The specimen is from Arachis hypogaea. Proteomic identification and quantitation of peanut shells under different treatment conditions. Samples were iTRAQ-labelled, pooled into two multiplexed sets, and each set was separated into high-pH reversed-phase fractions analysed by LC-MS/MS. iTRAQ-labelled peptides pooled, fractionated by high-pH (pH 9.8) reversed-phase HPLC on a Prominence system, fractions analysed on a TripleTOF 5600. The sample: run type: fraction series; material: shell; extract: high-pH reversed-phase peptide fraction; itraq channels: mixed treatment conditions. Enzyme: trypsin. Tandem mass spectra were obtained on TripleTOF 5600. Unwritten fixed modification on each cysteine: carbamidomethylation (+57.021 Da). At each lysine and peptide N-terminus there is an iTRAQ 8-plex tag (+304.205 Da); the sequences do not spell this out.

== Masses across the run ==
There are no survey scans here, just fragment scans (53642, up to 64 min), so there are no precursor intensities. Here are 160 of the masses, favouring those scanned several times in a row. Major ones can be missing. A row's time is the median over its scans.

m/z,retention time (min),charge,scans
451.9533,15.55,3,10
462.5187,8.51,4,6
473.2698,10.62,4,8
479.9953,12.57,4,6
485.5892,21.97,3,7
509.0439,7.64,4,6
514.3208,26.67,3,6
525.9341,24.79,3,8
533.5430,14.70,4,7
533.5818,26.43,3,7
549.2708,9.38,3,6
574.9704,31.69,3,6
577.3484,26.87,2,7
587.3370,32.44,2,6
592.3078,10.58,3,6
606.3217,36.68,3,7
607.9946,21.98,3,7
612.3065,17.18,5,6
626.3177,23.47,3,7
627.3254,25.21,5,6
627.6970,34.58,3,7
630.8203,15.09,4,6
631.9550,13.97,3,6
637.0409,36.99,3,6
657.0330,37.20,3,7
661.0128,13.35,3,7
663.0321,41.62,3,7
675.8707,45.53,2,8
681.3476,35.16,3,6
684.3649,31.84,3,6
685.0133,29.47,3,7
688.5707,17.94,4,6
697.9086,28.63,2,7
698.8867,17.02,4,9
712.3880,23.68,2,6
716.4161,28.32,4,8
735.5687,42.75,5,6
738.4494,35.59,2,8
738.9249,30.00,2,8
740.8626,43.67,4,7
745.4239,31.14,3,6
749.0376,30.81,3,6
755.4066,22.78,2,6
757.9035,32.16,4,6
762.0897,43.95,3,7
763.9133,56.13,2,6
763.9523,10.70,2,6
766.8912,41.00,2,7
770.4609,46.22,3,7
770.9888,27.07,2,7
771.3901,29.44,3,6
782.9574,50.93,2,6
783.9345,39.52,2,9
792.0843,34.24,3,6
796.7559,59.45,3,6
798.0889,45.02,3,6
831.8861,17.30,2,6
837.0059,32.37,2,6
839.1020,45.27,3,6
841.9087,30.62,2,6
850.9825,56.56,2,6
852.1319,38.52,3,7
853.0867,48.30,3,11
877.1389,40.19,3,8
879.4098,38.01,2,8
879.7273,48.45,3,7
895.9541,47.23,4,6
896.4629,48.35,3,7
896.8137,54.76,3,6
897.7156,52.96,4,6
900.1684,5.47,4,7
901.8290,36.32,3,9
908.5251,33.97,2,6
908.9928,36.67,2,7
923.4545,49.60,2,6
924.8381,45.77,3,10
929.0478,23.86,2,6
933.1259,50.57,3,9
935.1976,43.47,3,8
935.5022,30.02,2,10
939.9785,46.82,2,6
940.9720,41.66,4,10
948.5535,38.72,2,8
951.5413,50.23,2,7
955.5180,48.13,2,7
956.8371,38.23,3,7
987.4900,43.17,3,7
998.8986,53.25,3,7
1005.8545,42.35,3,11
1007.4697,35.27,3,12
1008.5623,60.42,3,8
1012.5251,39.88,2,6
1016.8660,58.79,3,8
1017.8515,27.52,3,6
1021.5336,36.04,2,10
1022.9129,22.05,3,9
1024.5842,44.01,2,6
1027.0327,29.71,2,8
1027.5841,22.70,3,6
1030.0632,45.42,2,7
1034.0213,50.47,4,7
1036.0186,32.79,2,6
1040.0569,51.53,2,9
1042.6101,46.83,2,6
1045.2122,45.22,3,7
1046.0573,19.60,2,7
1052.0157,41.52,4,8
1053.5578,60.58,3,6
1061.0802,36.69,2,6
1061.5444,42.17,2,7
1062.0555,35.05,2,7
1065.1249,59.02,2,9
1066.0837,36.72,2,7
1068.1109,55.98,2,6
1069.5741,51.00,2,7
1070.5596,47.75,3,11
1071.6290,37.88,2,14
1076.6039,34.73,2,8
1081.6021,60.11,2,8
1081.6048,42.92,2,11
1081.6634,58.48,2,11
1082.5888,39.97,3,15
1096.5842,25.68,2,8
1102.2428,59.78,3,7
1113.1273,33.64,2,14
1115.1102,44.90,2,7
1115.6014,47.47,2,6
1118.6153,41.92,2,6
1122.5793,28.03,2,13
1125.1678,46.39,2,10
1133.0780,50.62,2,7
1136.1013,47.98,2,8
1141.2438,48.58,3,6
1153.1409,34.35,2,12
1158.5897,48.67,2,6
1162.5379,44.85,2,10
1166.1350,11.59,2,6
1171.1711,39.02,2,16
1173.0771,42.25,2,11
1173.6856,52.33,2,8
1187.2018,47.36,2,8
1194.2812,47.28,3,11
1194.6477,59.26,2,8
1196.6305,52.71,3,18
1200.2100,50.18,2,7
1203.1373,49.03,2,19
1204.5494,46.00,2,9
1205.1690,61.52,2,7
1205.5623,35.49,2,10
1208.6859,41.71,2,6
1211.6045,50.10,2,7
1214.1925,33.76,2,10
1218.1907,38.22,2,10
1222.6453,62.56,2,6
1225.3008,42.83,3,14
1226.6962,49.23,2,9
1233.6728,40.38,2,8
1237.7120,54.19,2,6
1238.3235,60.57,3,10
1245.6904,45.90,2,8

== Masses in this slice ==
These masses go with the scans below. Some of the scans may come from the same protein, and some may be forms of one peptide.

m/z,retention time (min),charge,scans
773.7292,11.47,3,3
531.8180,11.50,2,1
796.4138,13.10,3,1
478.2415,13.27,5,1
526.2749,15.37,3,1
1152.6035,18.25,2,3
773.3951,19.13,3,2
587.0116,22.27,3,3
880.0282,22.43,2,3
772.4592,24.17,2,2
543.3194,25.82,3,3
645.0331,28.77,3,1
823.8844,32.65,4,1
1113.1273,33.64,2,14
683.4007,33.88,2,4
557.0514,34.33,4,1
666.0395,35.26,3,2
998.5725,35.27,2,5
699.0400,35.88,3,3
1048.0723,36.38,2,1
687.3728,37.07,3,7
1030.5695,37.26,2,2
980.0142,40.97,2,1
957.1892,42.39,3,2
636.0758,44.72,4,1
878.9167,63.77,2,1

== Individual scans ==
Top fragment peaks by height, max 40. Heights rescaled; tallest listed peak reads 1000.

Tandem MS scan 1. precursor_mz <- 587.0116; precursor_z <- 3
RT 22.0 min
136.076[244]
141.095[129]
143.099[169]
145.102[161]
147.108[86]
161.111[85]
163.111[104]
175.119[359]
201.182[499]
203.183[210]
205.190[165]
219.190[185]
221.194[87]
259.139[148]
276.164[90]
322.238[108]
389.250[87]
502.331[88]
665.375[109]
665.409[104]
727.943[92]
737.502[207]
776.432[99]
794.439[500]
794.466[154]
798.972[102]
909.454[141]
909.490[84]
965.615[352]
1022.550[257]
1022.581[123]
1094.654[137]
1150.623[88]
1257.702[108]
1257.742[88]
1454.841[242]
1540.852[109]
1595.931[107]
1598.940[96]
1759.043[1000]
Assignments:
175.119: y1
276.164: y2
389.250: y3
502.331: y4
665.409: y5
794.439: y6
909.454: y7
1022.550: y8
737.502: b1
965.615: b3
1094.654: b4
1257.742: b5
259.139: y2-NH3
776.432: y6-H2O
1759.043: precursor
136.076: immonium Y
Putative peptide: KLDEYLLTR (99%)
From: OCEL domain-containing protein (Ahy_A09g046317, A0A445BPG3)

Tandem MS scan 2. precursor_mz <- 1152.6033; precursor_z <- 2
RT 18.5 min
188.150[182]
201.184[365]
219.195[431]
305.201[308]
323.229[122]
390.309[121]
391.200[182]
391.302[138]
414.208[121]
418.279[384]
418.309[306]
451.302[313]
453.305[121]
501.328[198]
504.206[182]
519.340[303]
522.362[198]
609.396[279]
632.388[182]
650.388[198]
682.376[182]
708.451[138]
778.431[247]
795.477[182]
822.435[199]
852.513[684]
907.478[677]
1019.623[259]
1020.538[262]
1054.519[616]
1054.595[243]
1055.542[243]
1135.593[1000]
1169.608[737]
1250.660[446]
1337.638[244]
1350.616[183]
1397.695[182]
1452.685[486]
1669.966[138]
Assignments:
522.362: y2
609.396: y3
708.451: y4
795.477: y5
852.513: y6
519.340: b2
650.388: b3
778.431: b4
907.478: b5
1135.593: b7
501.328: b2-H2O
390.309: a1
Putative peptide: LTMQEIDNSN[Deamidated]GSVSAK via the M+1 peak (60%); LTMQEIDNSNGSVSAK via the M+2 peak (20%); LTMQEIDN[Deamidated]SNGSVSAK via the M+1 peak (5%)
From: Bet v I/Major latex protein domain-containing protein (Ahy_A08g040489, A0A445C009)

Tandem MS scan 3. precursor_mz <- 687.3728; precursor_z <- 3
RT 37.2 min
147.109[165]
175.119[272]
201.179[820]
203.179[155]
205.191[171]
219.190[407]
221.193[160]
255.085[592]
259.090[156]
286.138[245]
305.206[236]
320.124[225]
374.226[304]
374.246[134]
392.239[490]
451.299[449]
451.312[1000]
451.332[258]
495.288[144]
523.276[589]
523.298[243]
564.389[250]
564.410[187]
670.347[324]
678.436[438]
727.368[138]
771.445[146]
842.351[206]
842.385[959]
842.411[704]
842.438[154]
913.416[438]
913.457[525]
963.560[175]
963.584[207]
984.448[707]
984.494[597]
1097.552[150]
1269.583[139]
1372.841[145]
Assignments:
451.312: y1
564.410: y2
678.436: y3
963.584: y6
392.239: b1
523.276: b2
670.347: b3
727.368: b4
842.411: b5
913.457: b6
984.494: b7
1097.552: b8
1269.583: b10
495.288: a2
286.138: internal LGD
320.124: internal FGD
Putative peptide: SMFGDAALGDLNIK (99%)
From: glucuronokinase (Ahy_B01g051371, A0A445ALJ5)

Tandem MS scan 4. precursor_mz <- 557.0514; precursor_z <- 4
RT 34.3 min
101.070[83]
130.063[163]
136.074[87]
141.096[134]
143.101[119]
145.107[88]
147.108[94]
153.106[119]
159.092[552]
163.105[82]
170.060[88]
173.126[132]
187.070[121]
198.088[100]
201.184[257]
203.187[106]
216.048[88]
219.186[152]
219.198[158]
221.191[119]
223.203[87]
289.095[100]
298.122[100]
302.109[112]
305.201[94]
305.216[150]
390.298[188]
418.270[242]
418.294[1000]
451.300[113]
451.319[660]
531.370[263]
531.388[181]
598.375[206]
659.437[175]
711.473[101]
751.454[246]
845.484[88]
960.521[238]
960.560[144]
Assignments:
451.319: y1
751.454: y5
418.294: b1
531.388: b2
659.437: b3
960.521: b6
390.298: a1
187.070: internal GE
101.070: immonium Q
159.092: immonium W
Putative peptide: LLQGEDWQSIGGSVK (90%)
From: Bet v I/Major latex protein domain-containing protein (Ahy_A08g040489, A0A445C009)

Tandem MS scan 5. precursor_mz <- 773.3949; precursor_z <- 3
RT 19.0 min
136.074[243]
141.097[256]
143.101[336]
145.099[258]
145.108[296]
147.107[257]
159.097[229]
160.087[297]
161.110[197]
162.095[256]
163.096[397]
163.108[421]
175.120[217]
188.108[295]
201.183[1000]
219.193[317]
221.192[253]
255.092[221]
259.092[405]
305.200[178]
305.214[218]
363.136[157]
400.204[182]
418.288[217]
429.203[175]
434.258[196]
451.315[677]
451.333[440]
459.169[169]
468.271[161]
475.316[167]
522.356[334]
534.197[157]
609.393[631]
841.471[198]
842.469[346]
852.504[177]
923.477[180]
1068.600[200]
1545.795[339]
Assignments:
451.315: y1
522.356: y2
609.393: y3
305.200: y3 2+
852.504: y6
923.477: b5
305.214: intact tag
Putative peptide: LTM[Oxidation]QEIDNSNGSVSAK (90%)
From: Bet v I/Major latex protein domain-containing protein (Ahy_A08g040489, A0A445C009)

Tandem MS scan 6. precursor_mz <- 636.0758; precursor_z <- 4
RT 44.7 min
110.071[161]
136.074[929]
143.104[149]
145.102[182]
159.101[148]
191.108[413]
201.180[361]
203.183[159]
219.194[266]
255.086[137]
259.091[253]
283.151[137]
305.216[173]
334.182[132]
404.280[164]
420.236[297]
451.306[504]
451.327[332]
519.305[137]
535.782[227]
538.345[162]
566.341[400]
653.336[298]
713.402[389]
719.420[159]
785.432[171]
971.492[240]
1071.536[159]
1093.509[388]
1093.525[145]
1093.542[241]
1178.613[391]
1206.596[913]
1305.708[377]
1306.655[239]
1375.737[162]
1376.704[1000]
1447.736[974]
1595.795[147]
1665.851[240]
Assignments:
451.306: y1
566.341: y2
713.402: y3
1093.525: b6
1206.596: b7
653.336: b8 2+
1376.704: b9
1447.736: b10
1665.851: b12
1178.613: a7
259.091: internal EE
136.074: immonium Y
Putative peptide: MEREENLVAAFAYFDK (99%)
From: non-specific serine/threonine protein kinase (Ahy_B09g099165, A0A444XT22)

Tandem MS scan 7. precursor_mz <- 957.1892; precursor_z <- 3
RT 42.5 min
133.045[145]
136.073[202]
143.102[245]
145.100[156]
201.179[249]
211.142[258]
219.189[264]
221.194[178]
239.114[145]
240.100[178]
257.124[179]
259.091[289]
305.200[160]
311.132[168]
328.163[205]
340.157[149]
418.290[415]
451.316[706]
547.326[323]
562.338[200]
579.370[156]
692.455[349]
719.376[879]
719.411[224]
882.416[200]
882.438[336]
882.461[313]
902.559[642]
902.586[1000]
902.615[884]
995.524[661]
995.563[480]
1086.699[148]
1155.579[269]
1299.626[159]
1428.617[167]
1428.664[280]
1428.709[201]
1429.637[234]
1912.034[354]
Assignments:
451.316: y1
579.370: y2
692.455: y3
902.586: y5
1086.699: y7
418.290: b1
547.326: b2
719.376: b4
882.461: b5
995.524: b6
1155.579: b7
1299.626: b9
1428.664: b10
562.338: y2-NH3
211.142: internal IP
257.124: internal QQ
136.073: immonium Y
Putative peptide: IEGDYLCSGEVQQAIPILQK (99%)
From: Uncharacterized protein (Ahy_B06g085880, A0A444YW22)

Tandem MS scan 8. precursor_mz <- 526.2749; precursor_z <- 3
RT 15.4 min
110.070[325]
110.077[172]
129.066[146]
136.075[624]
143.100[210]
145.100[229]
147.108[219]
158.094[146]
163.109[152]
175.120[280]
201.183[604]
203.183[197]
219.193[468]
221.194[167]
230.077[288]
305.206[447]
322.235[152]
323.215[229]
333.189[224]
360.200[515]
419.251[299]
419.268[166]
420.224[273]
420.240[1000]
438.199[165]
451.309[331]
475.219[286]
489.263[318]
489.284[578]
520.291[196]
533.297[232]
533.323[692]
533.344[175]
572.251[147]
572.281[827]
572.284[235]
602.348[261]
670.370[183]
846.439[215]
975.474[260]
Assignments:
175.120: y1
333.189: y3
489.284: y5
420.240: b1
533.323: b2
846.439: b5
975.474: b6
158.094: y1-NH3
520.291: precursor-H2O 3+
Putative peptide: DLPSEEIGVGTR (99%)
From: OCEL domain-containing protein (Ahy_A09g046317, A0A445BPG3)

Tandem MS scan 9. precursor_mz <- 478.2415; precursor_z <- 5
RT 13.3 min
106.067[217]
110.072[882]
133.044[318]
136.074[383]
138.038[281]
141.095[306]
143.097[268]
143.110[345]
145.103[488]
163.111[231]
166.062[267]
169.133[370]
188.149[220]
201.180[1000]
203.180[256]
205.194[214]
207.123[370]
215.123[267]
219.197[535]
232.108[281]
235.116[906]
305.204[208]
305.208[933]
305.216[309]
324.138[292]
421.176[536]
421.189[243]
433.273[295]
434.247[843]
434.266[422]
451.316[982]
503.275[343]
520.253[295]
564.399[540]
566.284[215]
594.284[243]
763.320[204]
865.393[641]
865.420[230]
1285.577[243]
Assignments:
451.316: y1
564.399: y2
434.247: b1
594.284: b2
865.393: b5
1285.577: b9
566.284: a2
110.072: immonium H
133.044: immonium C(cam)
Putative peptide: ECVGDPHADVENPVLK (90%)
From: EGF-like calcium-binding domain-containing protein (Ahy_B04g071505, A0A444ZKV4)

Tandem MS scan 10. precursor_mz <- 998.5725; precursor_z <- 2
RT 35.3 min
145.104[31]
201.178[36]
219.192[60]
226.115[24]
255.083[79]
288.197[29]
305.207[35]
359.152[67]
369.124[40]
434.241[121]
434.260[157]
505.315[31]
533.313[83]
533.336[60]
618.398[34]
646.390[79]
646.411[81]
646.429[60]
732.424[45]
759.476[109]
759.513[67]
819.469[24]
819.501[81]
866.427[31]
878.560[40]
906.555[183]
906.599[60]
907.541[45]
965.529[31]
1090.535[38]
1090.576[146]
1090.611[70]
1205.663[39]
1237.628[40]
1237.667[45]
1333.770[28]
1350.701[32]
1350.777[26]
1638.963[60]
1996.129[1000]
Assignments:
359.152: y3
1090.576: y7
1237.667: y8
732.424: y10 2+
434.260: b1
533.313: b2
646.411: b3
906.555: b5
819.501: b9 2+
Putative peptide: EVLLFPAMKPQD (99%)
From: Lysine--tRNA ligase (Ahy_A01g001534, A0A445ENV4)

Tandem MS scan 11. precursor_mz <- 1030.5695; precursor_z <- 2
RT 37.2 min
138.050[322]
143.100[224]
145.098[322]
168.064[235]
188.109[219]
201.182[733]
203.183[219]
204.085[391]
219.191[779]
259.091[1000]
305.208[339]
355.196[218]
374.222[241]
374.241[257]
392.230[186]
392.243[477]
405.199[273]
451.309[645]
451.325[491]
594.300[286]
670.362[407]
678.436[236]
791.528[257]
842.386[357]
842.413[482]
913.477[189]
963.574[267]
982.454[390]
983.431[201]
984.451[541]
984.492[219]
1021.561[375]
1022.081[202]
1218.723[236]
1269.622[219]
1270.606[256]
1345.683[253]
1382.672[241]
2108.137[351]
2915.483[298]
Same neutral mass as scan 3, at another charge and at about the same time. Recurring here: that scan's b1, b3, b5, b7, y3 and y6.
Assignments:
451.325: y1
678.436: y3
791.528: y4
963.574: y6
1218.723: y9
392.243: b1
670.362: b3
842.413: b5
984.492: b7
1269.622: b10
1382.672: b11
1021.561: precursor-H2O 2+
Putative peptide: SMFGDAALGDLNIK (99%)
From: glucuronokinase (Ahy_B01g051371, A0A445ALJ5)

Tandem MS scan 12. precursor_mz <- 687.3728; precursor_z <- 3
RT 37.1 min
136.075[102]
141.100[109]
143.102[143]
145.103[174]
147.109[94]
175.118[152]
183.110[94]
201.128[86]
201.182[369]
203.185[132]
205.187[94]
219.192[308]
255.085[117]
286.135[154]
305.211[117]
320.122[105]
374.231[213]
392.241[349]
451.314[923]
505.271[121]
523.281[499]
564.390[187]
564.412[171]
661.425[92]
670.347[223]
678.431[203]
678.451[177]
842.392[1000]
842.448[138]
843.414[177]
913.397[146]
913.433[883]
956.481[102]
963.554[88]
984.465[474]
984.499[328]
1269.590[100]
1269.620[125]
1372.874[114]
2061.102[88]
Same precursor as scan 3 and at about the same time. Shared peaks include that scan's b1, b2, b3, b5, b10, y1 and y3.
Assignments:
451.314: y1
564.390: y2
678.451: y3
963.554: y6
392.241: b1
523.281: b2
670.347: b3
842.392: b5
913.433: b6
984.465: b7
1269.590: b10
505.271: b2-H2O
286.135: internal LGD
320.122: internal FGD
305.211: intact tag
Putative peptide: SMFGDAALGDLNIK (99%)
From: glucuronokinase (Ahy_B01g051371, A0A445ALJ5)

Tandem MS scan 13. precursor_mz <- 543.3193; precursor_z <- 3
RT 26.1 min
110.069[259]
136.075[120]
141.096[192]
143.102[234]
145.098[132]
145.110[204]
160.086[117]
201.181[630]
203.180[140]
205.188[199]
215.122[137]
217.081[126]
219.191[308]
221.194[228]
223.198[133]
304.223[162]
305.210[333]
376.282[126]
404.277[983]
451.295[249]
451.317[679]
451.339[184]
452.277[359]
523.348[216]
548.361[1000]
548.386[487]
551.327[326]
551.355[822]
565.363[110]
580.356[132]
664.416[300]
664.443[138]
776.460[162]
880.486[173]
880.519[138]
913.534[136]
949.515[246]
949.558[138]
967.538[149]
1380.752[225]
Assignments:
451.317: y1
548.361: y2
404.277: b1
551.355: b2
664.443: b3
880.519: b5
967.538: b6
949.515: b6-H2O
376.282: a1
523.348: a2
217.081: internal TD
305.210: intact tag
Putative peptide: VFITDSLPK (99%)
From: Oxalate--CoA ligase (Ahy_A05g021966, A0A445CZ64)

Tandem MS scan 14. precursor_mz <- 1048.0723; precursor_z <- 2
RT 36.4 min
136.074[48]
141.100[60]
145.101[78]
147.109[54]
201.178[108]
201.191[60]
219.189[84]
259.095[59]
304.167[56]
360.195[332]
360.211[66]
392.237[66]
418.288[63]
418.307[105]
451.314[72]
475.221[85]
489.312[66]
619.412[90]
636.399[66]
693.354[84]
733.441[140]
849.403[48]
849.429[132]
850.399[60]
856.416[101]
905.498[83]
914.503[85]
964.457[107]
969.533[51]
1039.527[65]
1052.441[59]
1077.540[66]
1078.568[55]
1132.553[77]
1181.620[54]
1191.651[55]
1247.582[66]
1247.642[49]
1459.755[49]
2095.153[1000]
Assignments:
451.314: y1
619.412: y3
733.441: y4
905.498: y6
1459.755: y10
636.399: b3
914.503: b5
1077.540: b6
1247.642: b8
136.074: immonium Y
Putative peptide: LAFYDYIGN[Deamidated]NPAK (85%); LAFYDYIGNNPAK via the M+1 peak (15%)
From: Photosystem II CP47 reaction center protein (psbB, A0A191UJ98)

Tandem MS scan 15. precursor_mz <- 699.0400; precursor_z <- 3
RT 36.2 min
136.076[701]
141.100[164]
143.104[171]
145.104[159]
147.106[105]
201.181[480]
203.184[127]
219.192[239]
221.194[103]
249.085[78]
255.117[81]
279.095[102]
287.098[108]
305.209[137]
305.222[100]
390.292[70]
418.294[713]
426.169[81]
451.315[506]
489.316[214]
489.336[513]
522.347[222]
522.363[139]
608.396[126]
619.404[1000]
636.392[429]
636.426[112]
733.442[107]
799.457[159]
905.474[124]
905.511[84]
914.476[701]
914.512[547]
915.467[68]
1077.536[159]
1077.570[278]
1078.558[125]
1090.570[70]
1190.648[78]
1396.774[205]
Assignments:
451.315: y1
522.363: y2
619.404: y3
733.442: y4
418.294: b1
489.336: b2
636.392: b3
799.457: b4
914.476: b5
1077.570: b6
1190.648: b7
390.292: a1
608.396: a3
279.095: internal YD
136.076: immonium Y
305.209: intact tag
Putative peptide: LAFYDYIGNNPAK via the M+1 peak (45%); LAFYDYIGN[Deamidated]NPAK (40%); something unlisted (15%)
From: Photosystem II CP47 reaction center protein (psbB, A0A191UJ98)

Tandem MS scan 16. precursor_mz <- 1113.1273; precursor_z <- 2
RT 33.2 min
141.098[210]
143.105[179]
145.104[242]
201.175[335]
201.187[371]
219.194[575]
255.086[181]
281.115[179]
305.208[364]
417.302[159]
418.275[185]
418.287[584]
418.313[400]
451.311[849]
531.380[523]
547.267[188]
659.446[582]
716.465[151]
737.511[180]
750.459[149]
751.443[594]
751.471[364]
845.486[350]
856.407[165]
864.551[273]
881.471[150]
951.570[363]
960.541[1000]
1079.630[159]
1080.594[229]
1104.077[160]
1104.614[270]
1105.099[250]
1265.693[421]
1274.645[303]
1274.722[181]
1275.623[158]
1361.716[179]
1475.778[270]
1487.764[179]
Same neutral mass as scan 4, at another charge. Shared peaks include scan 4's b2, b3, b6, y1 and y5.
Assignments:
451.311: y1
751.471: y5
864.551: y6
951.570: y7
1079.630: y8
1265.693: y9
531.380: b2
659.446: b3
716.465: b4
960.541: b6
1274.645: b8
1361.716: b9
1104.614: precursor-NH3 2+
Putative peptide: LLQGEDWQSIGGSVK (99%)
From: Bet v I/Major latex protein domain-containing protein (Ahy_A08g040489, A0A445C009)

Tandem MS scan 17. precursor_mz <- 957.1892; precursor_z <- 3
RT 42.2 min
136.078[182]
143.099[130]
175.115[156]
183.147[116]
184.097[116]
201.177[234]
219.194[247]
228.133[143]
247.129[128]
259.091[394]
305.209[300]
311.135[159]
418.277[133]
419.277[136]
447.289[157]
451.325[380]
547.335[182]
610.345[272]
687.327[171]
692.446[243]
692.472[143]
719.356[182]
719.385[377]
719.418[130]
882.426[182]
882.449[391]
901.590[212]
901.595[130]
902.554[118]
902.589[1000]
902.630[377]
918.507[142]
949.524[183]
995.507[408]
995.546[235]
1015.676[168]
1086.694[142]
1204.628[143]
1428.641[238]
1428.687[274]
Same precursor as scan 7 and at about the same time. Recurring here: scan 7's b2, b4, b5, b6, b10, y1, y3 and y5.
Assignments:
451.325: y1
692.472: y3
902.589: y5
1015.676: y6
547.335: b2
719.385: b4
882.449: b5
995.546: b6
1428.641: b10
136.078: immonium Y
Putative peptide: IEGDYLCSGEVQQAIPILQK (90%)
From: Uncharacterized protein (Ahy_B06g085880, A0A444YW22)

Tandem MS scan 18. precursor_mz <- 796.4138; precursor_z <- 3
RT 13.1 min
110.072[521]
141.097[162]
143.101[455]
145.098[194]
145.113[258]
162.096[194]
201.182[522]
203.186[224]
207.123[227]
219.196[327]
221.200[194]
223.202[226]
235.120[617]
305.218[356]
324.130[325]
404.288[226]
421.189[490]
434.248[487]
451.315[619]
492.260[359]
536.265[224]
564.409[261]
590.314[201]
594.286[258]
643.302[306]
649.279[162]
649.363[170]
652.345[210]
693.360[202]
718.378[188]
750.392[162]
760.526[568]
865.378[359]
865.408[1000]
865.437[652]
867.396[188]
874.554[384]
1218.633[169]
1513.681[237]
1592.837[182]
The same neutral mass as scan 9, in a different charge state and at about the same time. The peaks in common include scan 9's b1, b2, b5, y1 and y2.
Assignments:
451.315: y1
564.409: y2
760.526: y4
874.554: y5
434.248: b1
594.286: b2
693.360: b3
865.408: b5
643.302: b9 2+
1513.681: b11
324.130: internal HAD
110.072: immonium H
Putative peptide: ECVGDPHADVENPVLK (99%)
From: EGF-like calcium-binding domain-containing protein (Ahy_B04g071505, A0A444ZKV4)

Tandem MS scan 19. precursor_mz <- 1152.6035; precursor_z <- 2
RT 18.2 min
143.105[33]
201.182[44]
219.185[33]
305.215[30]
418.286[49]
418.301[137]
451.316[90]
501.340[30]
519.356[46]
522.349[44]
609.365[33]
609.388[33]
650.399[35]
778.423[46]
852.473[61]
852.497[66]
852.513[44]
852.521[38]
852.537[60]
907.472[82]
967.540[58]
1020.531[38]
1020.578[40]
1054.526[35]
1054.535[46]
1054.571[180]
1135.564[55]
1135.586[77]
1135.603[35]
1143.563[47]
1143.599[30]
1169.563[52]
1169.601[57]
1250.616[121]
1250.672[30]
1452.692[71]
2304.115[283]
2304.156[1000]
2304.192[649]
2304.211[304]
Assignments:
451.316: y1
522.349: y2
609.388: y3
852.513: y6
967.540: y7
1054.571: y8
418.301: b1
907.472: b5
1020.578: b6
1135.603: b7
501.340: b2-H2O
1143.599: precursor-NH3 2+
305.215: intact tag
Putative peptide: LTMQEIDNSN[Deamidated]GSVSAK via the M+1 peak (90%)
From: Bet v I/Major latex protein domain-containing protein (Ahy_A08g040489, A0A445C009)

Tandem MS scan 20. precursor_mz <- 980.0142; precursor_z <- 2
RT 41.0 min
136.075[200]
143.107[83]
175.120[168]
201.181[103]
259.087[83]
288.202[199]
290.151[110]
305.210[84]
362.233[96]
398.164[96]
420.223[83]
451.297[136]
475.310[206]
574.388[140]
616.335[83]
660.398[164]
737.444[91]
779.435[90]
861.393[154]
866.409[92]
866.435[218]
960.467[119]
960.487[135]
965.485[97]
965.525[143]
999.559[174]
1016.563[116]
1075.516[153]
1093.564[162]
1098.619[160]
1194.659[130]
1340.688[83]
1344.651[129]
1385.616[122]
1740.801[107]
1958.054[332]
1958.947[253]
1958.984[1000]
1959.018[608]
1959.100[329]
Assignments:
175.120: y1
290.151: y2
861.393: y7
960.487: y8
1075.516: y9
1385.616: y11
362.233: b1
475.310: b2
574.388: b3
737.444: b4
999.559: b6
1098.619: b7
1959.018: precursor
136.075: immonium Y
Putative peptide: GLVYFDVPVYPDDR (99%)
From: Protein FAM91A1 (Ahy_A04g021560, A0A445DKT4)

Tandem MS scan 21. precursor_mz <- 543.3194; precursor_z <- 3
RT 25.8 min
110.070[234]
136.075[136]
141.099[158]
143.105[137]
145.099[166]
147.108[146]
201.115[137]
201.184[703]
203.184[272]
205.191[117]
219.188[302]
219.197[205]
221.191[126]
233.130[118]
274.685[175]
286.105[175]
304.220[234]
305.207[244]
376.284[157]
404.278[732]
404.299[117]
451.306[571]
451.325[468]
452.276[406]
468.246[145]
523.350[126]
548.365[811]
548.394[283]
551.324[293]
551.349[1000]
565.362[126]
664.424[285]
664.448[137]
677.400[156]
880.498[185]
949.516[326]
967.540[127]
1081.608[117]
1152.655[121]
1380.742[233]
Same precursor as scan 13 and at about the same time. Recurring here: that scan's b1, b2, b6, y1 and y2.
Assignments:
451.325: y1
548.365: y2
274.685: y2 2+
404.278: b1
551.349: b2
664.424: b3
880.498: b5
967.540: b6
949.516: b6-H2O
376.284: a1
523.350: a2
Putative peptide: VFITDSLPK (99%)
From: Oxalate--CoA ligase (Ahy_A05g021966, A0A445CZ64)

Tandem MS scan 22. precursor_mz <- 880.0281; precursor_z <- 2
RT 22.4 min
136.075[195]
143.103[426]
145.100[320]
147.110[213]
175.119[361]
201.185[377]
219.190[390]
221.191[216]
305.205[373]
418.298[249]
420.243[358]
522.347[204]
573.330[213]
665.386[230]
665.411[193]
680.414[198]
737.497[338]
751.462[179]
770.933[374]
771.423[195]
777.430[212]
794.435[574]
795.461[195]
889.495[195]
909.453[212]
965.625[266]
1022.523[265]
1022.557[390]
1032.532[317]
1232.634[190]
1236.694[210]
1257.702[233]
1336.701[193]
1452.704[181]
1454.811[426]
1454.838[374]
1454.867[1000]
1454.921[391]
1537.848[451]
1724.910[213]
Same neutral mass as scan 1, at another charge and at about the same time. The peaks in common include scan 1's b3, y1, y6, y7 and y8.
Assignments:
175.119: y1
665.386: y5
794.435: y6
909.453: y7
1022.557: y8
965.625: b3
136.075: immonium Y
Putative peptide: KLDEYLLTR (99%)
From: OCEL domain-containing protein (Ahy_A09g046317, A0A445BPG3)

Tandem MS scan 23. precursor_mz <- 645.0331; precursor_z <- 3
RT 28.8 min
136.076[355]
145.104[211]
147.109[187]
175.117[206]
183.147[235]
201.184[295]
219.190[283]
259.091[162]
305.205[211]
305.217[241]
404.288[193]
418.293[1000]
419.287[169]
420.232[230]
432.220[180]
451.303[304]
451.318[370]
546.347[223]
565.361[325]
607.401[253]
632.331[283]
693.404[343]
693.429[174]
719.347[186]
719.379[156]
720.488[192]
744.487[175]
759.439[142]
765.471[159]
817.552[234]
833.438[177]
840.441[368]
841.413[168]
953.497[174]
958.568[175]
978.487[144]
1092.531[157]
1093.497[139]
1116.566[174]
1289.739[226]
Assignments:
451.318: y1
607.401: y3
720.488: y4
817.552: y5
404.288: b1
840.441: b5
1116.566: b7
136.076: immonium Y
Putative peptide: VTYGDIYPLGVK (99%)
From: L-ascorbate oxidase (Ahy_A01g000784, A0A445EL50)

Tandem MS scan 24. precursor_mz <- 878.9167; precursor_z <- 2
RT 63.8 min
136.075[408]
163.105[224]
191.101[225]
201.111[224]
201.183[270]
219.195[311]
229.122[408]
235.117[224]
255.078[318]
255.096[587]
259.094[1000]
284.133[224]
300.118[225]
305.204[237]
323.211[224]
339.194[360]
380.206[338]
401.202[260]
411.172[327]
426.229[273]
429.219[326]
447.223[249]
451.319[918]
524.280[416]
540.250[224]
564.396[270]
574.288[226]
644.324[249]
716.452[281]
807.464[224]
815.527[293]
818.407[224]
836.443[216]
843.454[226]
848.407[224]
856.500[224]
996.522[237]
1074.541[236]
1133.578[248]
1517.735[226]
Assignments: none made
Putative peptide: unassigned

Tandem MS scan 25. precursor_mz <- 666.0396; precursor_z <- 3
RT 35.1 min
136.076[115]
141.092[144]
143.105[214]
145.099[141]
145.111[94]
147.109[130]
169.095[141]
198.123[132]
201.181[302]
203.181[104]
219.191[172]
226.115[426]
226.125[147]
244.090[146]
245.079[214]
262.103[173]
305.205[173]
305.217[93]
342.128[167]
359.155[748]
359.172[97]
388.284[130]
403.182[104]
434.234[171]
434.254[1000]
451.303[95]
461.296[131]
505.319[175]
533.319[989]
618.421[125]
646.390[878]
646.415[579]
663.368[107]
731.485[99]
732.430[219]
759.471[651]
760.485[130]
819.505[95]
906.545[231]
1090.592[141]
The same neutral mass as scan 10, at another charge and at about the same time. Recurring here: scan 10's b1, b2, b3, b5, b9 2+, y3 and y7.
Assignments:
262.103: y2
359.155: y3
1090.592: y7
434.254: b1
533.319: b2
646.415: b3
906.545: b5
819.505: b9 2+
244.090: y2-H2O
245.079: y2-NH3
342.128: y3-NH3
505.319: a2
618.421: a3
Putative peptide: EVLLFPAMKPQD (99%)
From: Lysine--tRNA ligase (Ahy_A01g001534, A0A445ENV4)

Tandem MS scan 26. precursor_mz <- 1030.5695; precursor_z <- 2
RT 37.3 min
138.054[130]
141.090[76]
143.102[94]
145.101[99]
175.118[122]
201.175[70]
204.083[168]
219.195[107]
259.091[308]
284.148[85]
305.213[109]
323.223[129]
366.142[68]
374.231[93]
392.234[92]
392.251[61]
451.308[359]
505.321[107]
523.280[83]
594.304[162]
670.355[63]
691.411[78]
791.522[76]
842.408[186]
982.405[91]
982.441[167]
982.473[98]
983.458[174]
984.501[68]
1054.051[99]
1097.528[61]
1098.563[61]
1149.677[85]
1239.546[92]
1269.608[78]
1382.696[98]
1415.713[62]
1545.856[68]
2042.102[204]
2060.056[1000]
The same precursor as scan 11 and at about the same time. Shared peaks include scan 11's b1, b3, b5, b10, b11 and y4.
Assignments:
791.522: y4
392.251: b1
523.280: b2
670.355: b3
842.408: b5
1269.608: b10
1382.696: b11
305.213: intact tag
Putative peptide: SMFGDAALGDLNIK (90%)
From: glucuronokinase (Ahy_B01g051371, A0A445ALJ5)

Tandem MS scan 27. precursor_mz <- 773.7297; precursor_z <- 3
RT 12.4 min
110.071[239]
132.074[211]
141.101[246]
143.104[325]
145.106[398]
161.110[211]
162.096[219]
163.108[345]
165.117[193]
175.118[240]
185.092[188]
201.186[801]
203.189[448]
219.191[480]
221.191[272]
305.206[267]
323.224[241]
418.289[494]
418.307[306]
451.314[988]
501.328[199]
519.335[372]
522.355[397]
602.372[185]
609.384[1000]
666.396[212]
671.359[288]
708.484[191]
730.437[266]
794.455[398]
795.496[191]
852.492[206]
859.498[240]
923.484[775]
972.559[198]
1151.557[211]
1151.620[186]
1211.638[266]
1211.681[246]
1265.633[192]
Relative to scan 5, the neutral mass is about 1.00 Da heavier. Recurring here: that scan's b5, y1, y2 and y3.
Assignments:
451.314: y1
522.355: y2
609.384: y3
795.496: y5
418.289: b1
519.335: b2
923.484: b5
1265.633: b8
501.328: b2-H2O
730.437: b4-CH4SO
972.559: b6-CH4SO
Putative peptide: LTM[Oxidation]QEIDNSN[Deamidated]GSVSAK (60%); LTM[Oxidation]QEIDNSNGSVSAK via the M+1 peak (30%); LTM[Oxidation]QEIDN[Deamidated]SNGSVSAK (5%)
From: Bet v I/Major latex protein domain-containing protein (Ahy_A08g040489, A0A445C009)

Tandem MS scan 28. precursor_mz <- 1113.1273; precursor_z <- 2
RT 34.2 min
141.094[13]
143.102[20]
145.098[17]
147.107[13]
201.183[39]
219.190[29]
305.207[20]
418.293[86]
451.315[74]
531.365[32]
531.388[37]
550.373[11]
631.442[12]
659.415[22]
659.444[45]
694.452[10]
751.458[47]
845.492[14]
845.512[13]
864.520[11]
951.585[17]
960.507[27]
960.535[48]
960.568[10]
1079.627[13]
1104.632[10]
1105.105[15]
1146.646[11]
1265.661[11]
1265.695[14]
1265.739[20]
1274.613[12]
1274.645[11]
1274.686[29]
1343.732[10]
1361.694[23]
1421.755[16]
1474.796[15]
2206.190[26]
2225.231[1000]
Same precursor as scan 16. Shared peaks include scan 16's b3, b6, b9, y1, y5, y7, y8 and y9.
Assignments:
451.315: y1
694.452: y4
751.458: y5
951.585: y7
1079.627: y8
1265.695: y9
418.293: b1
531.388: b2
659.444: b3
845.512: b5
960.535: b6
1274.686: b8
1361.694: b9
1474.796: b10
631.442: a3
1104.632: precursor-NH3 2+
Putative peptide: LLQGEDWQSIGGSVK (99%)
From: Bet v I/Major latex protein domain-containing protein (Ahy_A08g040489, A0A445C009)

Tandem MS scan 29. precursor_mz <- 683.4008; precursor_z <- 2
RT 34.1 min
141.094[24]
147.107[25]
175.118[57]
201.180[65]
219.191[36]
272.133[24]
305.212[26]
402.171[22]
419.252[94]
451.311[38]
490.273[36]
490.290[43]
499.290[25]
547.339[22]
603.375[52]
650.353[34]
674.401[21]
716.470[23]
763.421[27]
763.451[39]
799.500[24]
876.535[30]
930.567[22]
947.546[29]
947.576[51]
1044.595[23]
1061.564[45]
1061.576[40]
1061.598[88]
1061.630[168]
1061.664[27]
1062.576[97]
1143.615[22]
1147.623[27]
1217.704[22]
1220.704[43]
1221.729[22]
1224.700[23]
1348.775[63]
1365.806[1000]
Assignments:
175.118: y1
490.273: y4
603.375: y5
419.252: b1
763.421: b5
947.546: b7
674.401: precursor-H2O 2+
305.212: intact tag
Putative peptide: NTGSVLAIMR (75%); NAILGRFNR via the M+1 peak (5%); something unlisted (20%)
From: Uncharacterized protein (Ahy_B10g106329, A0A444XAL8), if the peptide is right

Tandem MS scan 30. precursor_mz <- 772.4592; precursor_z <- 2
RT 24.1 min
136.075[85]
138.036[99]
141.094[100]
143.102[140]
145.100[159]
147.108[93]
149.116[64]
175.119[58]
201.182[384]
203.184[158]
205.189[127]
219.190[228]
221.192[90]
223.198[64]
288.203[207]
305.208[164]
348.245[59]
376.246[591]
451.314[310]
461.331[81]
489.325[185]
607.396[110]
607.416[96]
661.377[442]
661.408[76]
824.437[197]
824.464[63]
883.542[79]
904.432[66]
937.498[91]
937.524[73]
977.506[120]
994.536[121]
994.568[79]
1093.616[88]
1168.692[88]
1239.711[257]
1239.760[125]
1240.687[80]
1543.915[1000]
Assignments:
451.314: y1
607.416: y3
883.542: y5
1168.692: y8
376.246: b1
489.325: b2
661.377: b4
824.437: b5
937.524: b6
994.536: b7
1093.616: b8
348.245: a1
461.331: a2
1543.915: precursor
136.075: immonium Y
305.208: intact tag
Putative peptide: ALGDYLGVK (99%)
From: RNA helicase (Ahy_A07g036260, A0A445CFQ1)

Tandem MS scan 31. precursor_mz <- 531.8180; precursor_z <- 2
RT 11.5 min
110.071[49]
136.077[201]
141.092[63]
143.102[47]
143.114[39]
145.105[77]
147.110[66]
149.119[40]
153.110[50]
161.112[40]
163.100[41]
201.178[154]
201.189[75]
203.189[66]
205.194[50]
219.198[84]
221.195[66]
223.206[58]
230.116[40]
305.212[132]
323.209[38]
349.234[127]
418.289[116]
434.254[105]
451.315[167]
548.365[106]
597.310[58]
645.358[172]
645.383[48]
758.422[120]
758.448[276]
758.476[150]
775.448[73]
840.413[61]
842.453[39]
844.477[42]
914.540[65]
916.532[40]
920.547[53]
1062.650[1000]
Assignments:
645.358: y7
418.289: b1
775.448: b6
305.212: intact tag
Putative peptide: LGATAGLR (90%)
From: Apyrase (Ahy_B06g084334, A0A444YRM2)

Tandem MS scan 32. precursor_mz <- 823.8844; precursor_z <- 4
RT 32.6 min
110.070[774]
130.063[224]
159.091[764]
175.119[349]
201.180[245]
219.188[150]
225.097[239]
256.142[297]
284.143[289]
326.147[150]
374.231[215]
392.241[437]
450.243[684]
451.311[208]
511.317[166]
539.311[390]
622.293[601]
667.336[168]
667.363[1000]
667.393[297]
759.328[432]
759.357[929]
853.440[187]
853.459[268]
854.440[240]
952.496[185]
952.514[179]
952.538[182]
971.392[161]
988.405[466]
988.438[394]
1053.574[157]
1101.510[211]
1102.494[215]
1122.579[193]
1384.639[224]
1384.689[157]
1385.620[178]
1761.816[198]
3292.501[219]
Assignments:
175.119: y1
450.243: y3
622.293: y5
759.357: y6
988.438: y8
1101.510: y9
1384.639: y11
392.241: b1
539.311: b2
667.363: b3
853.459: b4
952.514: b5
1053.574: b6
971.392: y8-NH3
1122.579: b7-H2O
1761.816: b14-H2O
511.317: a2
225.097: internal SH
326.147: internal TSH
110.070: immonium H
159.091: immonium W
Putative peptide: SFQWVTSHADGTGTEPWLNDHGDFQR (99%)
From: Alpha/beta hydrolase fold-3 domain-containing protein (Ahy_B10g103163, A0A444X3C5)

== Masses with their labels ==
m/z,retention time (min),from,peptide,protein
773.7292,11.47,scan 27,LTM[Oxidation]QEIDNSN[Deamidated]GSVSAK (modification uncertain),Bet v I/Major latex protein domain-containing protein (A0A445C009)
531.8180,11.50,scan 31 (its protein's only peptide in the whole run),LGATAGLR,Apyrase (A0A444YRM2) (rests on one peptide)
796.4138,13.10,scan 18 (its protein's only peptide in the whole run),ECVGDPHADVENPVLK,EGF-like calcium-binding domain-containing protein (A0A444ZKV4) (rests on one peptide)
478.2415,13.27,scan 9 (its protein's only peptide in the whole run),ECVGDPHADVENPVLK,EGF-like calcium-binding domain-containing protein (A0A444ZKV4) (rests on one peptide)
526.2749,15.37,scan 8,DLPSEEIGVGTR,OCEL domain-containing protein (A0A445BPG3)
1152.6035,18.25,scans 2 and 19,LTMQEIDNSN[Deamidated]GSVSAK via the M+1 peak,Bet v I/Major latex protein domain-containing protein (A0A445C009)
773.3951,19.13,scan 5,LTM[Oxidation]QEIDNSNGSVSAK,Bet v I/Major latex protein domain-containing protein (A0A445C009)
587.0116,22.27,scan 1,KLDEYLLTR,OCEL domain-containing protein (A0A445BPG3)
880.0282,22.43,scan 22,KLDEYLLTR,OCEL domain-containing protein (A0A445BPG3)
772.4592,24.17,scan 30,ALGDYLGVK,RNA helicase (A0A445CFQ1)
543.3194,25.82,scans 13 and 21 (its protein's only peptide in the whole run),VFITDSLPK,Oxalate--CoA ligase (A0A445CZ64) (rests on one peptide)
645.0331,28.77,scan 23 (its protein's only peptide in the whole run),VTYGDIYPLGVK,L-ascorbate oxidase (A0A445EL50) (rests on one peptide)
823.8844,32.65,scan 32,SFQWVTSHADGTGTEPWLNDHGDFQR,Alpha/beta hydrolase fold-3 domain-containing protein (A0A444X3C5)
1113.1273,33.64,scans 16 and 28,LLQGEDWQSIGGSVK,Bet v I/Major latex protein domain-containing protein (A0A445C009)
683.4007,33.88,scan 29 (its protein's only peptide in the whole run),NTGSVLAIMR (uncertain),"Uncharacterized protein (A0A444XAL8), if the peptide is right (rests on one peptide)"
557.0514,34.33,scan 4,LLQGEDWQSIGGSVK,Bet v I/Major latex protein domain-containing protein (A0A445C009)
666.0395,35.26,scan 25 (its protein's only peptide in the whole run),EVLLFPAMKPQD,Lysine--tRNA ligase (A0A445ENV4) (rests on one peptide)
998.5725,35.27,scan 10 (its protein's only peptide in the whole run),EVLLFPAMKPQD,Lysine--tRNA ligase (A0A445ENV4) (rests on one peptide)
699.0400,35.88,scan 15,LAFYDYIGNNPAK via the M+1 peak (modification uncertain),psbB
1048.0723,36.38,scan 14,LAFYDYIGN[Deamidated]NPAK,psbB
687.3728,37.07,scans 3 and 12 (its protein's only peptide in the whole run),SMFGDAALGDLNIK,glucuronokinase (A0A445ALJ5) (rests on one peptide)
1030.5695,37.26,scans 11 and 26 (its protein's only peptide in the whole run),SMFGDAALGDLNIK,glucuronokinase (A0A445ALJ5) (rests on one peptide)
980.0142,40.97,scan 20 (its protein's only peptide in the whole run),GLVYFDVPVYPDDR,Protein FAM91A1 (A0A445DKT4) (rests on one peptide)
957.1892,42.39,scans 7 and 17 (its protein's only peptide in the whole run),IEGDYLCSGEVQQAIPILQK,Uncharacterized protein (A0A444YW22) (rests on one peptide)
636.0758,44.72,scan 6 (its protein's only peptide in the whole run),MEREENLVAAFAYFDK,non-specific serine/threonine protein kinase (A0A444XT22) (rests on one peptide)
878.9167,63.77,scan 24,unassigned,-

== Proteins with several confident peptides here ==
- Scans 1, 8 and 22: 2 peptides of OCEL domain-containing protein (Ahy_A09g046317, A0A445BPG3). These scans cover residues 1622-1633 and 1963-1971 of its 2172 residues.
- Scans 2, 4, 5, 16, 19, 27 and 28: 2 peptides of Bet v I/Major latex protein domain-containing protein (Ahy_A08g040489, A0A445C009). These scans cover residues 43-57 and 102-117 of its 153 residues.